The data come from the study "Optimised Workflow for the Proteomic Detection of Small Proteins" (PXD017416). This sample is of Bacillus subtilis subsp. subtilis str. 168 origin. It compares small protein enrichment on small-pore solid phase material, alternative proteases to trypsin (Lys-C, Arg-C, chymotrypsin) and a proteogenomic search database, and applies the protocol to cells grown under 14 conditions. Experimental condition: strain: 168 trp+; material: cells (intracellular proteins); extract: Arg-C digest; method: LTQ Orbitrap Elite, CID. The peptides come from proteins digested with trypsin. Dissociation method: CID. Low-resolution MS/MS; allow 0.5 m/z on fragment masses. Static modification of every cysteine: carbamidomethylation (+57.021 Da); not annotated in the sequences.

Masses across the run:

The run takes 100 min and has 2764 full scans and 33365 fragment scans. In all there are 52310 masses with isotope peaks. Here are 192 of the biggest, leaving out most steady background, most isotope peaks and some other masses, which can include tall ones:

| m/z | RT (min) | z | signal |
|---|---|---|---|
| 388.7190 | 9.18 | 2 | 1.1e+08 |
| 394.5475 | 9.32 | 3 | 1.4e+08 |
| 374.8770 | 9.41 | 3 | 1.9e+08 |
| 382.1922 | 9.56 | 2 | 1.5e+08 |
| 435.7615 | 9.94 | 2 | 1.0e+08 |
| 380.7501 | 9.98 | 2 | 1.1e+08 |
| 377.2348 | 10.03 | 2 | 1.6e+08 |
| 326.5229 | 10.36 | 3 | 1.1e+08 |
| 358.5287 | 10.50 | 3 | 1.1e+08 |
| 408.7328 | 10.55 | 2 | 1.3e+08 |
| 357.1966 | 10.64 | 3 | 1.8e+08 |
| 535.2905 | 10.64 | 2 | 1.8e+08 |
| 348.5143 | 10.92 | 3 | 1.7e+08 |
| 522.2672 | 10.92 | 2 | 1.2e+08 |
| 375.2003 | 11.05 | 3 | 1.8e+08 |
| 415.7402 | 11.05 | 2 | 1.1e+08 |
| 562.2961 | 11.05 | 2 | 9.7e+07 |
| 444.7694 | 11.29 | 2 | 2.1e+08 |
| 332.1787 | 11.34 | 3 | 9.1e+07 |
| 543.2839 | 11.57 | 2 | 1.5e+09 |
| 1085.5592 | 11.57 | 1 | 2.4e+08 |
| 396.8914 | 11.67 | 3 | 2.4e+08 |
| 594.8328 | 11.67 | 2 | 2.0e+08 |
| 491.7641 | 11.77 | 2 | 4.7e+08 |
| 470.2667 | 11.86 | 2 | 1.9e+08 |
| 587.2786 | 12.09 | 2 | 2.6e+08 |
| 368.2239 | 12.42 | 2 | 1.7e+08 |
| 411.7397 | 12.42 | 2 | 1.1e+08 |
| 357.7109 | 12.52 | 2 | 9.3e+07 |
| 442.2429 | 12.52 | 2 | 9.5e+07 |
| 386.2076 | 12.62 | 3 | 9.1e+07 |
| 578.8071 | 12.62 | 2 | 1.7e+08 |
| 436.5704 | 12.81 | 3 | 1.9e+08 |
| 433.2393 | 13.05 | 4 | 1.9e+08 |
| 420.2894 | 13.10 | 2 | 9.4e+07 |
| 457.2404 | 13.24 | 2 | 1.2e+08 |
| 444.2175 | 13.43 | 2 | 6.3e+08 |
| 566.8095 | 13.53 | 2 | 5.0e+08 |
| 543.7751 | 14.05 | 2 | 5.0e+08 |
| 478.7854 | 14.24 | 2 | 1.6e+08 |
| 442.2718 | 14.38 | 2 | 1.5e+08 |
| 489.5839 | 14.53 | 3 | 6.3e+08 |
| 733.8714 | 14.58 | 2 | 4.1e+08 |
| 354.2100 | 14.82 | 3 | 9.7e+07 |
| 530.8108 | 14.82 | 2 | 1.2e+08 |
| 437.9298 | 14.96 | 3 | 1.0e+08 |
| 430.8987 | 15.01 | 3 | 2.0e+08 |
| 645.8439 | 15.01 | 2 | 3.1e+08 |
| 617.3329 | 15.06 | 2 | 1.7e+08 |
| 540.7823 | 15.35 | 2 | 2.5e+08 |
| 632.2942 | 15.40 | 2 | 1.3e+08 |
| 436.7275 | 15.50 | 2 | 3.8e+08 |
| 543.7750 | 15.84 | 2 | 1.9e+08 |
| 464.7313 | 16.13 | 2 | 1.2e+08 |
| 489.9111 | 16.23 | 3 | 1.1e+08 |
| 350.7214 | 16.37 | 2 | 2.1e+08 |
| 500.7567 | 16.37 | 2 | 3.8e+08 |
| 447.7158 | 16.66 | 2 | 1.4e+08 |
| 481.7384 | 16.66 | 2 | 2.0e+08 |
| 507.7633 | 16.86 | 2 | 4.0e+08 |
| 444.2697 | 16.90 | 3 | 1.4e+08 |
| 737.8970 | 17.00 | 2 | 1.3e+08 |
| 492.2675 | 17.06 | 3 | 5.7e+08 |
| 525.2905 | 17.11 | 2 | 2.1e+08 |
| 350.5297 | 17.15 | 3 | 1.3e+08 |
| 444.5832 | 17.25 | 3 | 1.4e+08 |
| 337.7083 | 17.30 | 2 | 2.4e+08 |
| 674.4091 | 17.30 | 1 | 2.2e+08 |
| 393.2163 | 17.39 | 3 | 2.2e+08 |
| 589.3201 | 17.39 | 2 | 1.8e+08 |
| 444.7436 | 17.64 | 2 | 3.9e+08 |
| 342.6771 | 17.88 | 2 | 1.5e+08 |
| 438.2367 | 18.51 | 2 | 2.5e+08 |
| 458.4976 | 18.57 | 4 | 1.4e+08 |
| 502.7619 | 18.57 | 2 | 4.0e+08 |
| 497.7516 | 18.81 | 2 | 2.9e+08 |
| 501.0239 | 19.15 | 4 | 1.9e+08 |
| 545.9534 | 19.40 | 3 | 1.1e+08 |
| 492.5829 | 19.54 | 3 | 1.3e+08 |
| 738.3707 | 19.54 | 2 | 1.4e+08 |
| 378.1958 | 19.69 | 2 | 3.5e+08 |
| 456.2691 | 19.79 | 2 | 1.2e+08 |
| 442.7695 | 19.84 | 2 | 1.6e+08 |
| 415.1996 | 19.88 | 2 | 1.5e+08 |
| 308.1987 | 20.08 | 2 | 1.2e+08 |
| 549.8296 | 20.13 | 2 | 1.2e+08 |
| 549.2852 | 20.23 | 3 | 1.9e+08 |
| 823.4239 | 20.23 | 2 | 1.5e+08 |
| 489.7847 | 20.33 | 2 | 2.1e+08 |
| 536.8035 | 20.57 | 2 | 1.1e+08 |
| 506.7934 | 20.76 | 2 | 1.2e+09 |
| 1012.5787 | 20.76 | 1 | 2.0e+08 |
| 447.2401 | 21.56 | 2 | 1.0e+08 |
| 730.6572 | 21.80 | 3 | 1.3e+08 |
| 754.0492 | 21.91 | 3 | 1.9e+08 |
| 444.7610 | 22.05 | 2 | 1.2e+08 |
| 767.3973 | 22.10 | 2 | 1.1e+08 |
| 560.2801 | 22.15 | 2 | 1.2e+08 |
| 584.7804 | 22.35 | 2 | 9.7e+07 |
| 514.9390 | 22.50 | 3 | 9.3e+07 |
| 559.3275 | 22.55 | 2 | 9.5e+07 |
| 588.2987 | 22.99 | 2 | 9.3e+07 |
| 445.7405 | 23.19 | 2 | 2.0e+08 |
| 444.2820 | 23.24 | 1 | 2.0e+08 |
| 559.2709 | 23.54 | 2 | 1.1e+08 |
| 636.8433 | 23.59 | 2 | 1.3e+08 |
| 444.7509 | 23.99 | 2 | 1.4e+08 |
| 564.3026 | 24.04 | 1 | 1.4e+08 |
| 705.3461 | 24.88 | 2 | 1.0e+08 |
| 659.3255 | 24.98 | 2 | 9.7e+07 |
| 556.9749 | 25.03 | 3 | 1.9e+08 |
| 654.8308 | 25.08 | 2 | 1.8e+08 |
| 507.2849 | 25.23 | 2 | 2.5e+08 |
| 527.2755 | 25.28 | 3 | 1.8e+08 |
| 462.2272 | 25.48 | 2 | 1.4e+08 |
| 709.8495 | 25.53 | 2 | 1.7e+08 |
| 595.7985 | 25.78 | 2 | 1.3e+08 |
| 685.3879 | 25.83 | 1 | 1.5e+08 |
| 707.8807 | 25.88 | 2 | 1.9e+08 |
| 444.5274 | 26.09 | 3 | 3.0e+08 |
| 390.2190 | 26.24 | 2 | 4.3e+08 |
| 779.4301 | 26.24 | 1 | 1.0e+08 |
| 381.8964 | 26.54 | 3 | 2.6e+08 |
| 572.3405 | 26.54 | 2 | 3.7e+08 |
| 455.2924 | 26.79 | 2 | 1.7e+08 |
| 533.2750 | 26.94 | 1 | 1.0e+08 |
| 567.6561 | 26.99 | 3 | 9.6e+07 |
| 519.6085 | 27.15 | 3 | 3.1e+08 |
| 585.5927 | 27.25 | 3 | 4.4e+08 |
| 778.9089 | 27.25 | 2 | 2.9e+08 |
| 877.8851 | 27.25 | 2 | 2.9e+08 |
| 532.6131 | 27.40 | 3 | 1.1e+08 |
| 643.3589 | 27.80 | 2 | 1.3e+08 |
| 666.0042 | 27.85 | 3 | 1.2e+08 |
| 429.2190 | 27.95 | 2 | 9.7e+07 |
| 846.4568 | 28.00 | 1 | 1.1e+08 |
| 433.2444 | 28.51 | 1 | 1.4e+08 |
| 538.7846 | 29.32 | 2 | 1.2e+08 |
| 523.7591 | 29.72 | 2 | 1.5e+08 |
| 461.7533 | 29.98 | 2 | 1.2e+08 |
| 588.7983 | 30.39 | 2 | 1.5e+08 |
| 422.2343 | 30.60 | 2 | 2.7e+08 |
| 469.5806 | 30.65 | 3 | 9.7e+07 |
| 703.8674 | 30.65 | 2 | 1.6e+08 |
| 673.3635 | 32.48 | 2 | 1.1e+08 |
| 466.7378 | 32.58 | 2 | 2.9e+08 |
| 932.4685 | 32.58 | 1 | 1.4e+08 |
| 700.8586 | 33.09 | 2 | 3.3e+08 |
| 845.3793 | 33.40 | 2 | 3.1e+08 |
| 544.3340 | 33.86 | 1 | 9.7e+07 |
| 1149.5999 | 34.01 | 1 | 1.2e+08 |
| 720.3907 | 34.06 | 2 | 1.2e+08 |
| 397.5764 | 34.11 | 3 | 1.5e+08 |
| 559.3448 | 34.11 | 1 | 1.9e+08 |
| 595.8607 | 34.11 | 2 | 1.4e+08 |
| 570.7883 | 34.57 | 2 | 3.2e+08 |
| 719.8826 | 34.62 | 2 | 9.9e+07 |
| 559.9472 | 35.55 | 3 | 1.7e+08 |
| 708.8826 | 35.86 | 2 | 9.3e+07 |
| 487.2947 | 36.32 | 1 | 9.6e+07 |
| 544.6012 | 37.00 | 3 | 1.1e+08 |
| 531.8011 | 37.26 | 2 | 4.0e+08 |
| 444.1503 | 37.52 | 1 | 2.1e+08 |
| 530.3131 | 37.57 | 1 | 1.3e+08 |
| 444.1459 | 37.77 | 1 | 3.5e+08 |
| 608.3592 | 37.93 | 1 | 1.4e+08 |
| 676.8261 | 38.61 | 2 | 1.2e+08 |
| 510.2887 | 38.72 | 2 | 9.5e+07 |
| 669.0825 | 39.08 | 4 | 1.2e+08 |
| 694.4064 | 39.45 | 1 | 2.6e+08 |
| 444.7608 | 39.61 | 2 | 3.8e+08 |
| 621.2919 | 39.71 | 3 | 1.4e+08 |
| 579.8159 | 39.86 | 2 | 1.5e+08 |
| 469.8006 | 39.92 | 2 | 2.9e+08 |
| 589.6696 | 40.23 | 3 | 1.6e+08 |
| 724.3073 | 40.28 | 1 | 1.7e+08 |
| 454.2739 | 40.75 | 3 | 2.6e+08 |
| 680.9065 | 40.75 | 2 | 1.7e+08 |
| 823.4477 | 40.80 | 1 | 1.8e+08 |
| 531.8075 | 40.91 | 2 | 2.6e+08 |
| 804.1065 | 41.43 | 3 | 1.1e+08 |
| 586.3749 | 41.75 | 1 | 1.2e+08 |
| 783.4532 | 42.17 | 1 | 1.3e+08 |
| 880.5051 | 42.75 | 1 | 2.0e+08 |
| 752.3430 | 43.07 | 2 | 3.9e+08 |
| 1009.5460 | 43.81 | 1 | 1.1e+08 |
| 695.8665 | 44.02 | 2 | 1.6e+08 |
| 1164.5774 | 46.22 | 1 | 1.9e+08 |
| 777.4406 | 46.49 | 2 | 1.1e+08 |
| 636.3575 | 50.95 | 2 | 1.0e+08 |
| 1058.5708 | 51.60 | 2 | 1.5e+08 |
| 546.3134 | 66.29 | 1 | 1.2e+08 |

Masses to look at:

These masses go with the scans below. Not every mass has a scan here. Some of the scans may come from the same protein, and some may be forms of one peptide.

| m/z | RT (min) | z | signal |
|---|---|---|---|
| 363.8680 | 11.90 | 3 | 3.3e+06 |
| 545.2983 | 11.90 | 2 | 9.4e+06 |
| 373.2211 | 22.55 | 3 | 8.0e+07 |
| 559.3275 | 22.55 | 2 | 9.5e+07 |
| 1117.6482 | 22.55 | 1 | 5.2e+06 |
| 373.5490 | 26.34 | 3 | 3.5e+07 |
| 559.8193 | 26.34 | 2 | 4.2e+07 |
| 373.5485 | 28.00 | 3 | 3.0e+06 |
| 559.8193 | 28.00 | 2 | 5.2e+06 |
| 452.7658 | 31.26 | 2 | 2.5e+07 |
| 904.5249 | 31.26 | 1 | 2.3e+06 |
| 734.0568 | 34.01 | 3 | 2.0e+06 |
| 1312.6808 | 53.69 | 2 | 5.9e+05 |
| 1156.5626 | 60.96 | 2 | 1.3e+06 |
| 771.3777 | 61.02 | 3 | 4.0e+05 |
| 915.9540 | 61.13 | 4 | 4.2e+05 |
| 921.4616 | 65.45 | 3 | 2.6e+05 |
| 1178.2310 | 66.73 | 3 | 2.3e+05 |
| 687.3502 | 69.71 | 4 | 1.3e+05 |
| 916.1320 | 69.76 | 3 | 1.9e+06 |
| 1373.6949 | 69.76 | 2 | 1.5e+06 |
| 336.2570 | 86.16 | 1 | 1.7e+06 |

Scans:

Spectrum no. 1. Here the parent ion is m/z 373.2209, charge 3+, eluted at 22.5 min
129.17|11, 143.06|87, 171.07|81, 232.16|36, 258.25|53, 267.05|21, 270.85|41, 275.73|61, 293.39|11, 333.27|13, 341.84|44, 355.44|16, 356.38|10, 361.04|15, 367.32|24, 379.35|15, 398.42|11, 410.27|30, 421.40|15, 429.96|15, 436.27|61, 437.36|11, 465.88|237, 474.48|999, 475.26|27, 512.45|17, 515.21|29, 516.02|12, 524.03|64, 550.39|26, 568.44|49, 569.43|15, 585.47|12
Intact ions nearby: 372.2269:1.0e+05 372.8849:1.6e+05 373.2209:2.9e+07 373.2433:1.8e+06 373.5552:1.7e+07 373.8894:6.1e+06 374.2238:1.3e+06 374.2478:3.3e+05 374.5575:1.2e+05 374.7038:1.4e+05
Assigned peaks:
y2	232.16
y4	436.27
y8²⁺	410.27
y9²⁺	474.48
y10²⁺	524.03
b2	171.07
b6	568.44
b7²⁺	341.84
y9-NH3²⁺	465.88
a2	143.06
b6 isotope	569.43
Ranking: {"AVKVGINGFGR": 0.99}
Source protein: Glyceraldehyde-3-phosphate dehydrogenase 1 (gapA, P09124)

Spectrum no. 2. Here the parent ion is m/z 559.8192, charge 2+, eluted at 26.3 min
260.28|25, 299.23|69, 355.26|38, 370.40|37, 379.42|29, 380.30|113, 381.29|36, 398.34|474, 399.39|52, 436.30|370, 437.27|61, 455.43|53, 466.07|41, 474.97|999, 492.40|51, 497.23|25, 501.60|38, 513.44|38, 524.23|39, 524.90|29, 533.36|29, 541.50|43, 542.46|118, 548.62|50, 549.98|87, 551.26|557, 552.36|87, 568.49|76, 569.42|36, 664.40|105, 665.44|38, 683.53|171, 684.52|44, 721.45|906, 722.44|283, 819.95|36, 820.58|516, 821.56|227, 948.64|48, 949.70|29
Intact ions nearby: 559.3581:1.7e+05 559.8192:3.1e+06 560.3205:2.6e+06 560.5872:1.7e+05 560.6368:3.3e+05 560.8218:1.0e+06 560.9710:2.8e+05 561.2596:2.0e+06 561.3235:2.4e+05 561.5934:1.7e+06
Relative to scan 1, the neutral mass is about 0.98 Da heavier. The peaks in common include that scan's b6, y4 and y9²⁺.
Assigned peaks:
y3	379.42
y4	436.30
y6	664.40
y7	721.45
y8	820.58
y9	948.64
y9²⁺	474.97
b3	299.23
b4	398.34
b5	455.43
b6	568.49
b7	683.53
y5-H2O	533.36
b4-H2O	380.30
a4	370.40
b4 isotope	399.39
b6 isotope	569.42
b7 isotope	684.52
y7 isotope	722.44
y8 isotope	821.56
y9 isotope	949.70
Ranking: {"AVKVGIN(deam)GFGR": 0.99}
Source protein: Glyceraldehyde-3-phosphate dehydrogenase 1 (gapA, P09124)

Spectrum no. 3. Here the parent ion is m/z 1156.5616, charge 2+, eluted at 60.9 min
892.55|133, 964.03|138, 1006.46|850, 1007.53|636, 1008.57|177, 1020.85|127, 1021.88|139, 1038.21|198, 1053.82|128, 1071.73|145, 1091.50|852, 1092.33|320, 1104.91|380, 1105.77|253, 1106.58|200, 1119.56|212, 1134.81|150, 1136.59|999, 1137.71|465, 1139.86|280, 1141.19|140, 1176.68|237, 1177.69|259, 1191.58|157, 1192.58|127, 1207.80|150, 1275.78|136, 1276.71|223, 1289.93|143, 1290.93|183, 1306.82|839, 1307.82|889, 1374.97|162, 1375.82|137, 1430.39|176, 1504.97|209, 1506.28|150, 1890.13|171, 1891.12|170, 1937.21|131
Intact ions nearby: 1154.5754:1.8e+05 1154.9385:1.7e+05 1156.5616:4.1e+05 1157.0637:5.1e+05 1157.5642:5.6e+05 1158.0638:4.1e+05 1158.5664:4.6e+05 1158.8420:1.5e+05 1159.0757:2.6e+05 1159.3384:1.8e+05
Assigned peaks:
y8	892.55
y9	1006.46
y11	1176.68
y12	1275.78
y13	1374.97
b11	1136.59
b12	1207.80
b13	1306.82
b11-NH3	1119.56
y9 isotope	1007.53
b11 isotope	1137.71
y13 isotope	1375.82
Ranking: {"AALNNPEVEVVAVNDLTDANML": 0.90}
Source protein: Glyceraldehyde-3-phosphate dehydrogenase 1 (gapA, P09124)

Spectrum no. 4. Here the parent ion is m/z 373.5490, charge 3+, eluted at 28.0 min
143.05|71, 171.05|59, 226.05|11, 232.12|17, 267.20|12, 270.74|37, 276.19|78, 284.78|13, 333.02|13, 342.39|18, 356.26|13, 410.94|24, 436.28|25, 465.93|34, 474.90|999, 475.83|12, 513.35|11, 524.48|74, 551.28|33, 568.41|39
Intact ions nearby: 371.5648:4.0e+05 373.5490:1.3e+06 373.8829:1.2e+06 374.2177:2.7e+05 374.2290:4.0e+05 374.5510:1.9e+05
The same neutral mass as scan 2, in a different charge state, but 2 min later. Recurring here: scan 2's b6, y4 and y9²⁺.
Assigned peaks:
y4	436.28
y5	551.28
y8²⁺	410.94
y9²⁺	474.90
y10²⁺	524.48
b2	171.05
b6	568.41
a2	143.05
Ranking: {"AVKVGIN(deam)GFGR": 0.99}
Source protein: Glyceraldehyde-3-phosphate dehydrogenase 1 (gapA, P09124)

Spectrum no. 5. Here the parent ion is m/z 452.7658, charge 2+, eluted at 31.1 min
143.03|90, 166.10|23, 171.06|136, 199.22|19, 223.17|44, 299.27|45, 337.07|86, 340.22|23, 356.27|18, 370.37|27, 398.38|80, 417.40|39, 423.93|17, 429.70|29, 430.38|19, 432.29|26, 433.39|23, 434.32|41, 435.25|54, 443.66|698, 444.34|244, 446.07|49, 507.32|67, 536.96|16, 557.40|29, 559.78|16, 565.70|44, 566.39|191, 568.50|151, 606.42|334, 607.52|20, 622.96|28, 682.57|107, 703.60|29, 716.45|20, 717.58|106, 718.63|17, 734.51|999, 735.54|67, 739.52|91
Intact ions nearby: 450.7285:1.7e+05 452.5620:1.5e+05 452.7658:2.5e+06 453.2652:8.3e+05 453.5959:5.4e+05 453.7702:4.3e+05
Relative to scan 1, this peptide measures about 213.12 Da lighter. Shared peaks include scan 1's b2 and b6. Moved by the same mass, divided by the ion's charge: scan 1's y4 to 223.17 (y2 here), y10²⁺ to 417.40 (y8²⁺ here).
Assigned peaks:
y1	166.10
y2	223.17
y3	337.07
y5	507.32
y6	606.42
y7	734.51
y8²⁺	417.40
b2	171.06
b3	299.27
b4	398.38
b6	568.50
b7	682.57
b8	739.52
y4-H2O	432.29
precursor-H2O²⁺	443.66
y6 isotope	607.52
y7 isotope	735.54
Ranking: {"AVKVGINGF": 0.99}
Source protein: Glyceraldehyde-3-phosphate dehydrogenase 1 (gapA, P09124)

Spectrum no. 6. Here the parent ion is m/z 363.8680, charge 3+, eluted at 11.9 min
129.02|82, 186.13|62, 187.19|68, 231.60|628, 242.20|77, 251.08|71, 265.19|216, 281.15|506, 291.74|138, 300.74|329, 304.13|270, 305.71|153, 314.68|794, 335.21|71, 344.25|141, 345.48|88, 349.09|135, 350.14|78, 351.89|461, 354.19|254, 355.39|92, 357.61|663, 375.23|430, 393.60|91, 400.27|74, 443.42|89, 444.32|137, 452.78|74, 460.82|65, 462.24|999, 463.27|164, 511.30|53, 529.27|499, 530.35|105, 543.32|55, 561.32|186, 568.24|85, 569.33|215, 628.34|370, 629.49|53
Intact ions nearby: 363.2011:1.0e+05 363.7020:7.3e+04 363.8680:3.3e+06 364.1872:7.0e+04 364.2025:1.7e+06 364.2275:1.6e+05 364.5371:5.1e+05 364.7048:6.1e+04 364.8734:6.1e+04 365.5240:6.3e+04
Assigned peaks:
y2	304.13
y3	375.23
y4	462.24
y4²⁺	231.60
y5	561.32
y5²⁺	281.15
y8²⁺	452.78
b2	186.13
b4	400.27
b5	529.27
b5²⁺	265.19
b6	628.34
b6²⁺	314.68
y5-H2O	543.32
b5-H2O	511.30
b6-H2O²⁺	305.71
y4 isotope	463.27
b5 isotope	530.35
b6 isotope	629.49
Ranking: {"GKTIEVSAER": 0.99}
Source protein: Glyceraldehyde-3-phosphate dehydrogenase 1 (gapA, P09124)

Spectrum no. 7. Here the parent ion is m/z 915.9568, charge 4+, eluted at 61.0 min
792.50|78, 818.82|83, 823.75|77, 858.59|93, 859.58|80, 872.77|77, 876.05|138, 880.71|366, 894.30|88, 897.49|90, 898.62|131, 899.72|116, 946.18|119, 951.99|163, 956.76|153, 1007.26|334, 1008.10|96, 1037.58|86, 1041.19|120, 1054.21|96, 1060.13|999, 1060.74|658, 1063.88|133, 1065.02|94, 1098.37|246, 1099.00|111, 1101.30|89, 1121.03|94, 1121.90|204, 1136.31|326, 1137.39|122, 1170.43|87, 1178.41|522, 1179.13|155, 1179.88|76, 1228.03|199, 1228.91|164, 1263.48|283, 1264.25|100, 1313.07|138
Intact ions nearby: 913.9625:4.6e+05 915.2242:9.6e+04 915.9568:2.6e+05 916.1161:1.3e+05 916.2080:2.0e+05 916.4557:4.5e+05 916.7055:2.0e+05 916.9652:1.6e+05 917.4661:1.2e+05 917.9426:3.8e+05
Assigned peaks:
y17²⁺	956.76
y18²⁺	1007.26
y19²⁺	1063.88
y20²⁺	1121.03
y21²⁺	1178.41
y22²⁺	1228.03
y23²⁺	1263.48
y24²⁺	1313.07
y29³⁺	1060.13
b10	1037.58
b8-NH3	792.50
y31³⁺ or b11	1136.31
Ranking: {"AALNNPEVEVVAVNDLTDANMLAHLLQYDSVHGK": 0.90}
Source protein: Glyceraldehyde-3-phosphate dehydrogenase 1 (gapA, P09124)

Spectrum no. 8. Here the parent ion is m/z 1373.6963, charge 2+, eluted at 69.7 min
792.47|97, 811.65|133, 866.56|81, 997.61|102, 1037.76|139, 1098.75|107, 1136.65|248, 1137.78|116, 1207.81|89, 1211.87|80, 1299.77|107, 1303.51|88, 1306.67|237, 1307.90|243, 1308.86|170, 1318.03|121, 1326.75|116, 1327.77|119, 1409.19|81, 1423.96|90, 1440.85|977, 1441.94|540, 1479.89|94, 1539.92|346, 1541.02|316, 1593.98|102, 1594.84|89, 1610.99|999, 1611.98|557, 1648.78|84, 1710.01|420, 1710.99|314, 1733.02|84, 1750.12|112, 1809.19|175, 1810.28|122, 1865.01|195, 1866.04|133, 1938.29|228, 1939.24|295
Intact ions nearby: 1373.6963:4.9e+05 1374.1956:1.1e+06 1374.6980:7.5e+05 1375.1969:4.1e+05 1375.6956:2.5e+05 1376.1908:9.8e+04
Against scan 3, this peptide measures about 434.27 Da heavier. Recurring here: that scan's b11, b12 and b13. Moved by the same mass: that scan's y8 to 1326.75 (y12 here), y9 to 1440.85 (y13 here), y11 to 1610.99 (y15 here), y12 to 1710.01 (y16 here), y13 to 1809.19 (y17 here).
Assigned peaks:
y7	811.65
y9	997.61
y10	1098.75
y11	1211.87
y12	1326.75
y13	1440.85
y14	1539.92
y15	1610.99
y16	1710.01
y17	1809.19
y18	1938.29
b10	1037.76
b11	1136.65
b12	1207.81
b13	1306.67
b16	1648.78
b17	1750.12
b18	1865.01
y15-NH3	1593.98
b8-NH3	792.47
b17-NH3	1733.02
b11 isotope	1137.78
y12 isotope	1327.77
y13 isotope	1441.94
y14 isotope	1541.02
y15-NH3 isotope	1594.84
y15 isotope	1611.98
y16 isotope	1710.99
y17 isotope	1810.28
b18 isotope	1866.04
y18 isotope	1939.24
Ranking: {"AALNNPEVEVVAVNDLTDANMLAHLL": 0.99}
Source protein: Glyceraldehyde-3-phosphate dehydrogenase 1 (gapA, P09124)

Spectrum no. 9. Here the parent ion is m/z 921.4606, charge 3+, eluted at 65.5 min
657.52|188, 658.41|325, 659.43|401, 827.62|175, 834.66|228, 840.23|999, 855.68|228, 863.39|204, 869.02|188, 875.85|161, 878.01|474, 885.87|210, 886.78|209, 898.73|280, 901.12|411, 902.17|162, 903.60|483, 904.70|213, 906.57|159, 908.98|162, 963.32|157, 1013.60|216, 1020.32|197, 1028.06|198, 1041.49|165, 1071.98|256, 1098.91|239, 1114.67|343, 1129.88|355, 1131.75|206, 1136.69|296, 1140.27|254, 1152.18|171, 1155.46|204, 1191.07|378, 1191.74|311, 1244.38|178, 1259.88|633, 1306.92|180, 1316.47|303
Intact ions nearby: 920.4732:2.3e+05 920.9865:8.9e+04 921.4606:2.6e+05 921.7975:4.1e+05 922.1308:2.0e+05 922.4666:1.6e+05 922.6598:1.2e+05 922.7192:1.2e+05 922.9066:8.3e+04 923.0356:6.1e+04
Compared with scan 8, the neutral mass is about 15.98 Da heavier. Recurring here: that scan's b11 and b13. Shifted by that mass: that scan's y7 to 827.62, y9 to 1013.60, y10 to 1114.67.
Assigned peaks:
y7	827.62
y8	898.73
y9	1013.60
y10	1114.67
y16²⁺	863.39
y21²⁺	1140.27
b11	1136.69
b13	1306.92
b17²⁺	875.85
b23²⁺	1191.07
b24²⁺	1259.88
b25²⁺	1316.47
Ranking: {"AALNNPEVEVVAVNDLTDANM(ox)LAHLL": 0.90}
Source protein: Glyceraldehyde-3-phosphate dehydrogenase 1 (gapA, P09124)

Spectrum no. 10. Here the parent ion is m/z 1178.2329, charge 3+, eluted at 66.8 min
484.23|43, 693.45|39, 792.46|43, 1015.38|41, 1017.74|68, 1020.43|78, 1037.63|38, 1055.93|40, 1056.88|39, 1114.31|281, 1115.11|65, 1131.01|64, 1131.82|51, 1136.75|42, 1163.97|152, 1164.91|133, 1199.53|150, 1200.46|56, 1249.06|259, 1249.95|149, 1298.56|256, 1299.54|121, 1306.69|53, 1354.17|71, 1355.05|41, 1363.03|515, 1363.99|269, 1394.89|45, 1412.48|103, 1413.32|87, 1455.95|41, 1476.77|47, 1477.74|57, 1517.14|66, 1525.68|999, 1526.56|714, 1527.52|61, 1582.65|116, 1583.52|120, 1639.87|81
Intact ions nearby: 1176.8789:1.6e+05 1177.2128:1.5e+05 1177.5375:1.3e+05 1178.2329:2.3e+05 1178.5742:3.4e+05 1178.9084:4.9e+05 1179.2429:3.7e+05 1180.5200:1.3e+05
Against scan 7, this peptide measures about 128.12 Da lighter. Recurring here: scan 7's b10. Shifted by that mass, divided by the ion's charge: scan 7's y21²⁺ to 1114.31 (y20²⁺ here), y22²⁺ to 1163.97 (y21²⁺ here), y23²⁺ to 1199.53 (y22²⁺ here), y24²⁺ to 1249.06 (y23²⁺ here).
Assigned peaks:
y20²⁺	1114.31
y21²⁺	1163.97
y22²⁺	1199.53
y23²⁺	1249.06
y24²⁺	1298.56
y25²⁺	1363.03
y26²⁺	1412.48
y27²⁺	1476.77
y28²⁺	1525.68
y29²⁺	1582.65
y31³⁺	1131.01
b5	484.23
b10	1037.63
b11	1136.75
b13	1306.69
b7-NH3	693.45
b8-NH3	792.46
b10-NH3	1020.43
Ranking: {"AALNNPEVEVVAVNDLTDANMLAHLLQYDSVHG": 0.90}
Source protein: Glyceraldehyde-3-phosphate dehydrogenase 1 (gapA, P09124)

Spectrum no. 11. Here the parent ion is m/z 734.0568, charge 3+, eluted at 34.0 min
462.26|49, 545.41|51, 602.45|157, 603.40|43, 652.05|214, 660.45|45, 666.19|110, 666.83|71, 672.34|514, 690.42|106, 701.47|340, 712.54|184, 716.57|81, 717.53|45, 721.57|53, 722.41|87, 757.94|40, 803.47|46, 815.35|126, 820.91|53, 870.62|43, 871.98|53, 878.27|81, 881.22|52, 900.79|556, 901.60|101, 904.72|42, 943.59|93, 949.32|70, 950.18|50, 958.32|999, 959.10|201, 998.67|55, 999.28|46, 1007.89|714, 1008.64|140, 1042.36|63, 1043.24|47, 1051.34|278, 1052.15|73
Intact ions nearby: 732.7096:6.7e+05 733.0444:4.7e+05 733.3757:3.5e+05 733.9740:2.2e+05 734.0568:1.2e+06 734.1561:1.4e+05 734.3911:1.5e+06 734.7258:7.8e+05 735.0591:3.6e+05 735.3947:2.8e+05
Assigned peaks:
y4	462.26
y6	690.42
y7	803.47
y10²⁺	545.41
y11²⁺	602.45
y12²⁺	652.05
y13²⁺	701.47
y14²⁺	757.94
y15²⁺	815.35
y16²⁺	871.98
y17²⁺	900.79
y18²⁺	958.32
y19²⁺	1007.89
y20²⁺	1051.34
y19³⁺ or y6-H2O	672.34
Ranking: {"VSVDGNNLVVNGKTIEVSAER": 0.99}
Source protein: Glyceraldehyde-3-phosphate dehydrogenase 1 (gapA, P09124)

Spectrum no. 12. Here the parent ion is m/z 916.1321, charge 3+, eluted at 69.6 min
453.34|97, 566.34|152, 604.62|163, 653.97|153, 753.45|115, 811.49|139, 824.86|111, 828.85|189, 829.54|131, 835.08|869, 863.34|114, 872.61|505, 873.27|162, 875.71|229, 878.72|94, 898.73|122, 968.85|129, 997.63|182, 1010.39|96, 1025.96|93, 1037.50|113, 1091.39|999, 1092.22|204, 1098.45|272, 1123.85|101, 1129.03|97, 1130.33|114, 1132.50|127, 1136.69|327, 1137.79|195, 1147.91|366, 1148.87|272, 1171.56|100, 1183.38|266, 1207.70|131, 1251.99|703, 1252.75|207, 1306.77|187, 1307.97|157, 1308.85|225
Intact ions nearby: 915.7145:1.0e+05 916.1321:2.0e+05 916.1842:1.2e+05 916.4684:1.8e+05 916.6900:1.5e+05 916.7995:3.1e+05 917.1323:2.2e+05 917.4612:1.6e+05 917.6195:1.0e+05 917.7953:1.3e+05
The same neutral mass as scan 8, at another charge and at about the same time. Recurring here: scan 8's b10, b11, b12, b13, y7 and y9.
Assigned peaks:
y4	453.34
y5	566.34
y7	811.49
y9	997.63
y21²⁺	1132.50
b10	1037.50
b11	1136.69
b12	1207.70
b13	1306.77
b13²⁺	653.97
b16²⁺	824.86
b17²⁺	875.71
b21²⁺	1091.39
b22²⁺	1147.91
b23²⁺	1183.38
b24²⁺	1251.99
b11 isotope	1137.79
Ranking: {"AALNNPEVEVVAVNDLTDANMLAHLL": 0.90}
Source protein: Glyceraldehyde-3-phosphate dehydrogenase 1 (gapA, P09124)

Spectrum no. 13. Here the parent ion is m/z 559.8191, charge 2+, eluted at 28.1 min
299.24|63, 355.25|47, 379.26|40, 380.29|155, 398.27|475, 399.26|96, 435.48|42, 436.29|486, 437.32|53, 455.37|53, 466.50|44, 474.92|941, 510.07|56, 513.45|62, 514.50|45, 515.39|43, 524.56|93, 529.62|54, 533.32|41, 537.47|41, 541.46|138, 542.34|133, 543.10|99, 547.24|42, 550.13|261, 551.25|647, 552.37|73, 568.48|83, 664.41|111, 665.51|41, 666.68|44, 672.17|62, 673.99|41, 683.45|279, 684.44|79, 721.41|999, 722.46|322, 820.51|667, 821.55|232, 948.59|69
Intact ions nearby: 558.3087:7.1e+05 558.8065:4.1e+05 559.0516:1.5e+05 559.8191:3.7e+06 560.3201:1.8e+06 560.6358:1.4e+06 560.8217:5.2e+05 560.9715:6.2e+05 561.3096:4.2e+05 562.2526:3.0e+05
Same precursor as scan 2, but 2 min later. Shared peaks include scan 2's b7, y3, y4, y6, y7, y8, y9 and y9²⁺.
Assigned peaks:
y3	379.26
y4	436.29
y6	664.41
y7	721.41
y8	820.51
y9	948.59
y9²⁺	474.92
y10²⁺	524.56
b3	299.24
b4	398.27
b5	455.37
b6	568.48
b7	683.45
y5-H2O	533.32
b4-H2O	380.29
b4 isotope	399.26
b7 isotope	684.44
y7 isotope	722.46
y8 isotope	821.55
Ranking: {"AVKVGIN(deam)GFGR": 0.99}
Source protein: Glyceraldehyde-3-phosphate dehydrogenase 1 (gapA, P09124)

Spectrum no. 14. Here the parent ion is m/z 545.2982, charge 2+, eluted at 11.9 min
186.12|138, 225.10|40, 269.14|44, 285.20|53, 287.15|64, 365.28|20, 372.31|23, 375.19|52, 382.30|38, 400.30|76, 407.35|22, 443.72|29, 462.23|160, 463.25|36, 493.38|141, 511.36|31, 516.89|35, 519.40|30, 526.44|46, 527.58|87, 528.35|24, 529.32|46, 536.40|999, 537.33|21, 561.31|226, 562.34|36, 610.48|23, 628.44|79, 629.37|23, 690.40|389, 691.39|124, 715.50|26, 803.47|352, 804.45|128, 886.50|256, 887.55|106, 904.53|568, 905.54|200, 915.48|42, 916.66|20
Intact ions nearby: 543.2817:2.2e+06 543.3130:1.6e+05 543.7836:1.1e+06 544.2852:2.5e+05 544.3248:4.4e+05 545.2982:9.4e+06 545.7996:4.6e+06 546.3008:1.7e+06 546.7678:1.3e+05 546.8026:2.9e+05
Same neutral mass as scan 6, in a different charge state and at about the same time. Recurring here: scan 6's b2, b4, b5, b6, y3, y4 and y5.
Assigned peaks:
y3	375.19
y4	462.23
y5	561.31
y6	690.40
y7	803.47
y8	904.53
y9²⁺	516.89
b2	186.12
b4	400.30
b5	529.32
b6	628.44
b7	715.50
b9	915.48
y8-H2O	886.50
b3-H2O	269.14
b4-H2O	382.30
b5-H2O	511.36
b6-H2O	610.48
a4	372.31
precursor-H2O²⁺	536.40
y4 isotope	463.25
y5 isotope	562.34
b6 isotope	629.37
y6 isotope	691.39
y7 isotope	804.45
y8-H2O isotope	887.55
y8 isotope	905.54
b9 isotope	916.66
Ranking: {"GKTIEVSAER": 0.99}
Source protein: Glyceraldehyde-3-phosphate dehydrogenase 1 (gapA, P09124)

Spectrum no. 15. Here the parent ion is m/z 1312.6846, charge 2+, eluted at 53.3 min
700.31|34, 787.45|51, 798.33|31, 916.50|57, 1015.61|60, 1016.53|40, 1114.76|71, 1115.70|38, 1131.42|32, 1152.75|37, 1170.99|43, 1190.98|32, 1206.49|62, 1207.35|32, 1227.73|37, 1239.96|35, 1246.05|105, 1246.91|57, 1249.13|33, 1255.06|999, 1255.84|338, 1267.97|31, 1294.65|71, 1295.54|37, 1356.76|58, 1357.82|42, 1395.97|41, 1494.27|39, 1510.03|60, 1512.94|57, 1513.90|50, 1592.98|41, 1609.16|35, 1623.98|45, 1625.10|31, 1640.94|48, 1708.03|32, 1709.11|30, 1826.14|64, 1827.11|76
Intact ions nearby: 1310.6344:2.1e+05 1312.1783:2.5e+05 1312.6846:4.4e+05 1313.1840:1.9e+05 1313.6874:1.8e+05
Assigned peaks:
y6	700.31
y7	787.45
y8	916.50
y9	1015.61
y10	1114.76
y11	1227.73
y12	1356.76
y14	1512.94
y15	1640.94
y17	1826.14
y22²⁺	1206.49
y23²⁺	1255.06
b14	1510.03
b16	1708.03
y15-NH3	1623.98
y23-H2O²⁺	1246.05
y9 isotope	1016.53
y10 isotope	1115.70
y12 isotope	1357.82
y14 isotope	1513.90
y15-NH3 isotope	1625.10
b16 isotope	1709.11
y17 isotope	1827.11
Ranking: {"DPAKLSWGKQGVEIVVESTGFFTK via the M+1 peak": 0.98}
Source protein: Glyceraldehyde-3-phosphate dehydrogenase 1 (gapA, P09124)

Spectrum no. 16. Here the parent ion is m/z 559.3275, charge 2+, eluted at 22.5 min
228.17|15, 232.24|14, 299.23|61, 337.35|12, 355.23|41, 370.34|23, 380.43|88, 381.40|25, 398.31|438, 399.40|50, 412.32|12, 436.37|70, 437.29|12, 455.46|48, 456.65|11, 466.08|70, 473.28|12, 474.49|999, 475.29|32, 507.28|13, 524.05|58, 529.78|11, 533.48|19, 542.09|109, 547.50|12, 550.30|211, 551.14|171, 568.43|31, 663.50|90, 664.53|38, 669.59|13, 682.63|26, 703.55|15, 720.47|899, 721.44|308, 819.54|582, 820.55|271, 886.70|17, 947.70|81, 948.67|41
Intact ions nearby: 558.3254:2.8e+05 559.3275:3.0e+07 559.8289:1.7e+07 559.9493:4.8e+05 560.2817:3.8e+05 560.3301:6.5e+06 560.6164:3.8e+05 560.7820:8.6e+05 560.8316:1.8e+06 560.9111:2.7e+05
Same neutral mass as scan 1, at another charge and at about the same time. The peaks in common include scan 1's b6, y2, y4, y9²⁺ and y10²⁺.
Assigned peaks:
y2	232.24
y4	436.37
y5	550.30
y6	663.50
y7	720.47
y8	819.54
y9	947.70
y9²⁺	474.49
y10²⁺	524.05
b3	299.23
b4	398.31
b5	455.46
b6	568.43
b7	682.63
b4-H2O	380.43
a4	370.34
b4 isotope	399.40
b5 isotope	456.65
y7 isotope	721.44
y8 isotope	820.55
y9 isotope	948.67
Ranking: {"AVKVGINGFGR": 0.99}
Source protein: Glyceraldehyde-3-phosphate dehydrogenase 1 (gapA, P09124)

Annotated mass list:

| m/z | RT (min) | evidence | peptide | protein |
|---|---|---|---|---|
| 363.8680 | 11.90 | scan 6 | GKTIEVSAER | gapA |
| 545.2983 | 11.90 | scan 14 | GKTIEVSAER | gapA |
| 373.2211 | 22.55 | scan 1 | AVKVGINGFGR | gapA |
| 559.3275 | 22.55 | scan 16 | AVKVGINGFGR | gapA |
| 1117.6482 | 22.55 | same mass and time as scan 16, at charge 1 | AVKVGINGFGR | gapA |
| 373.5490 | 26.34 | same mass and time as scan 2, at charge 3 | AVKVGIN(deam)GFGR | gapA |
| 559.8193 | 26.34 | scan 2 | AVKVGIN(deam)GFGR | gapA |
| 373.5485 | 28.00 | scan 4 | AVKVGIN(deam)GFGR | gapA |
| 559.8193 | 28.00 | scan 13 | AVKVGIN(deam)GFGR | gapA |
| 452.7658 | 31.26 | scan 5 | AVKVGINGF | gapA |
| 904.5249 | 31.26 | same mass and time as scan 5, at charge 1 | AVKVGINGF | gapA |
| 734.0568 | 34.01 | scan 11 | VSVDGNNLVVNGKTIEVSAER | gapA |
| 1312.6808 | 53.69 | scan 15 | DPAKLSWGKQGVEIVVESTGFFTK via the M+1 peak | gapA |
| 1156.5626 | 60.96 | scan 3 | AALNNPEVEVVAVNDLTDANML | gapA |
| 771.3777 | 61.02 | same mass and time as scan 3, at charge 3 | AALNNPEVEVVAVNDLTDANML | gapA |
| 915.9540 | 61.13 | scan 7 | AALNNPEVEVVAVNDLTDANMLAHLLQYDSVHGK | gapA |
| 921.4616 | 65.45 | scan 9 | AALNNPEVEVVAVNDLTDANM(ox)LAHLL | gapA |
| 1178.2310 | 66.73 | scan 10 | AALNNPEVEVVAVNDLTDANMLAHLLQYDSVHG | gapA |
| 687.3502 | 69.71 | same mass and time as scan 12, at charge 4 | AALNNPEVEVVAVNDLTDANMLAHLL | gapA |
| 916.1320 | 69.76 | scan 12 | AALNNPEVEVVAVNDLTDANMLAHLL | gapA |
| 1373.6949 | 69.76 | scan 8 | AALNNPEVEVVAVNDLTDANMLAHLL | gapA |
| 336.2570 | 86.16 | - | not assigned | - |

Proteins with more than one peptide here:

- Scans 1, 2, 3, 4, 5, 6, 7, 8, 9, 10, 11, 12, 13, 14, 15 and 16: 9 peptides of Glyceraldehyde-3-phosphate dehydrogenase 1 (gapA, P09124). These scans cover residues 2-12, 20-53 and 58-102 of its 335 residues.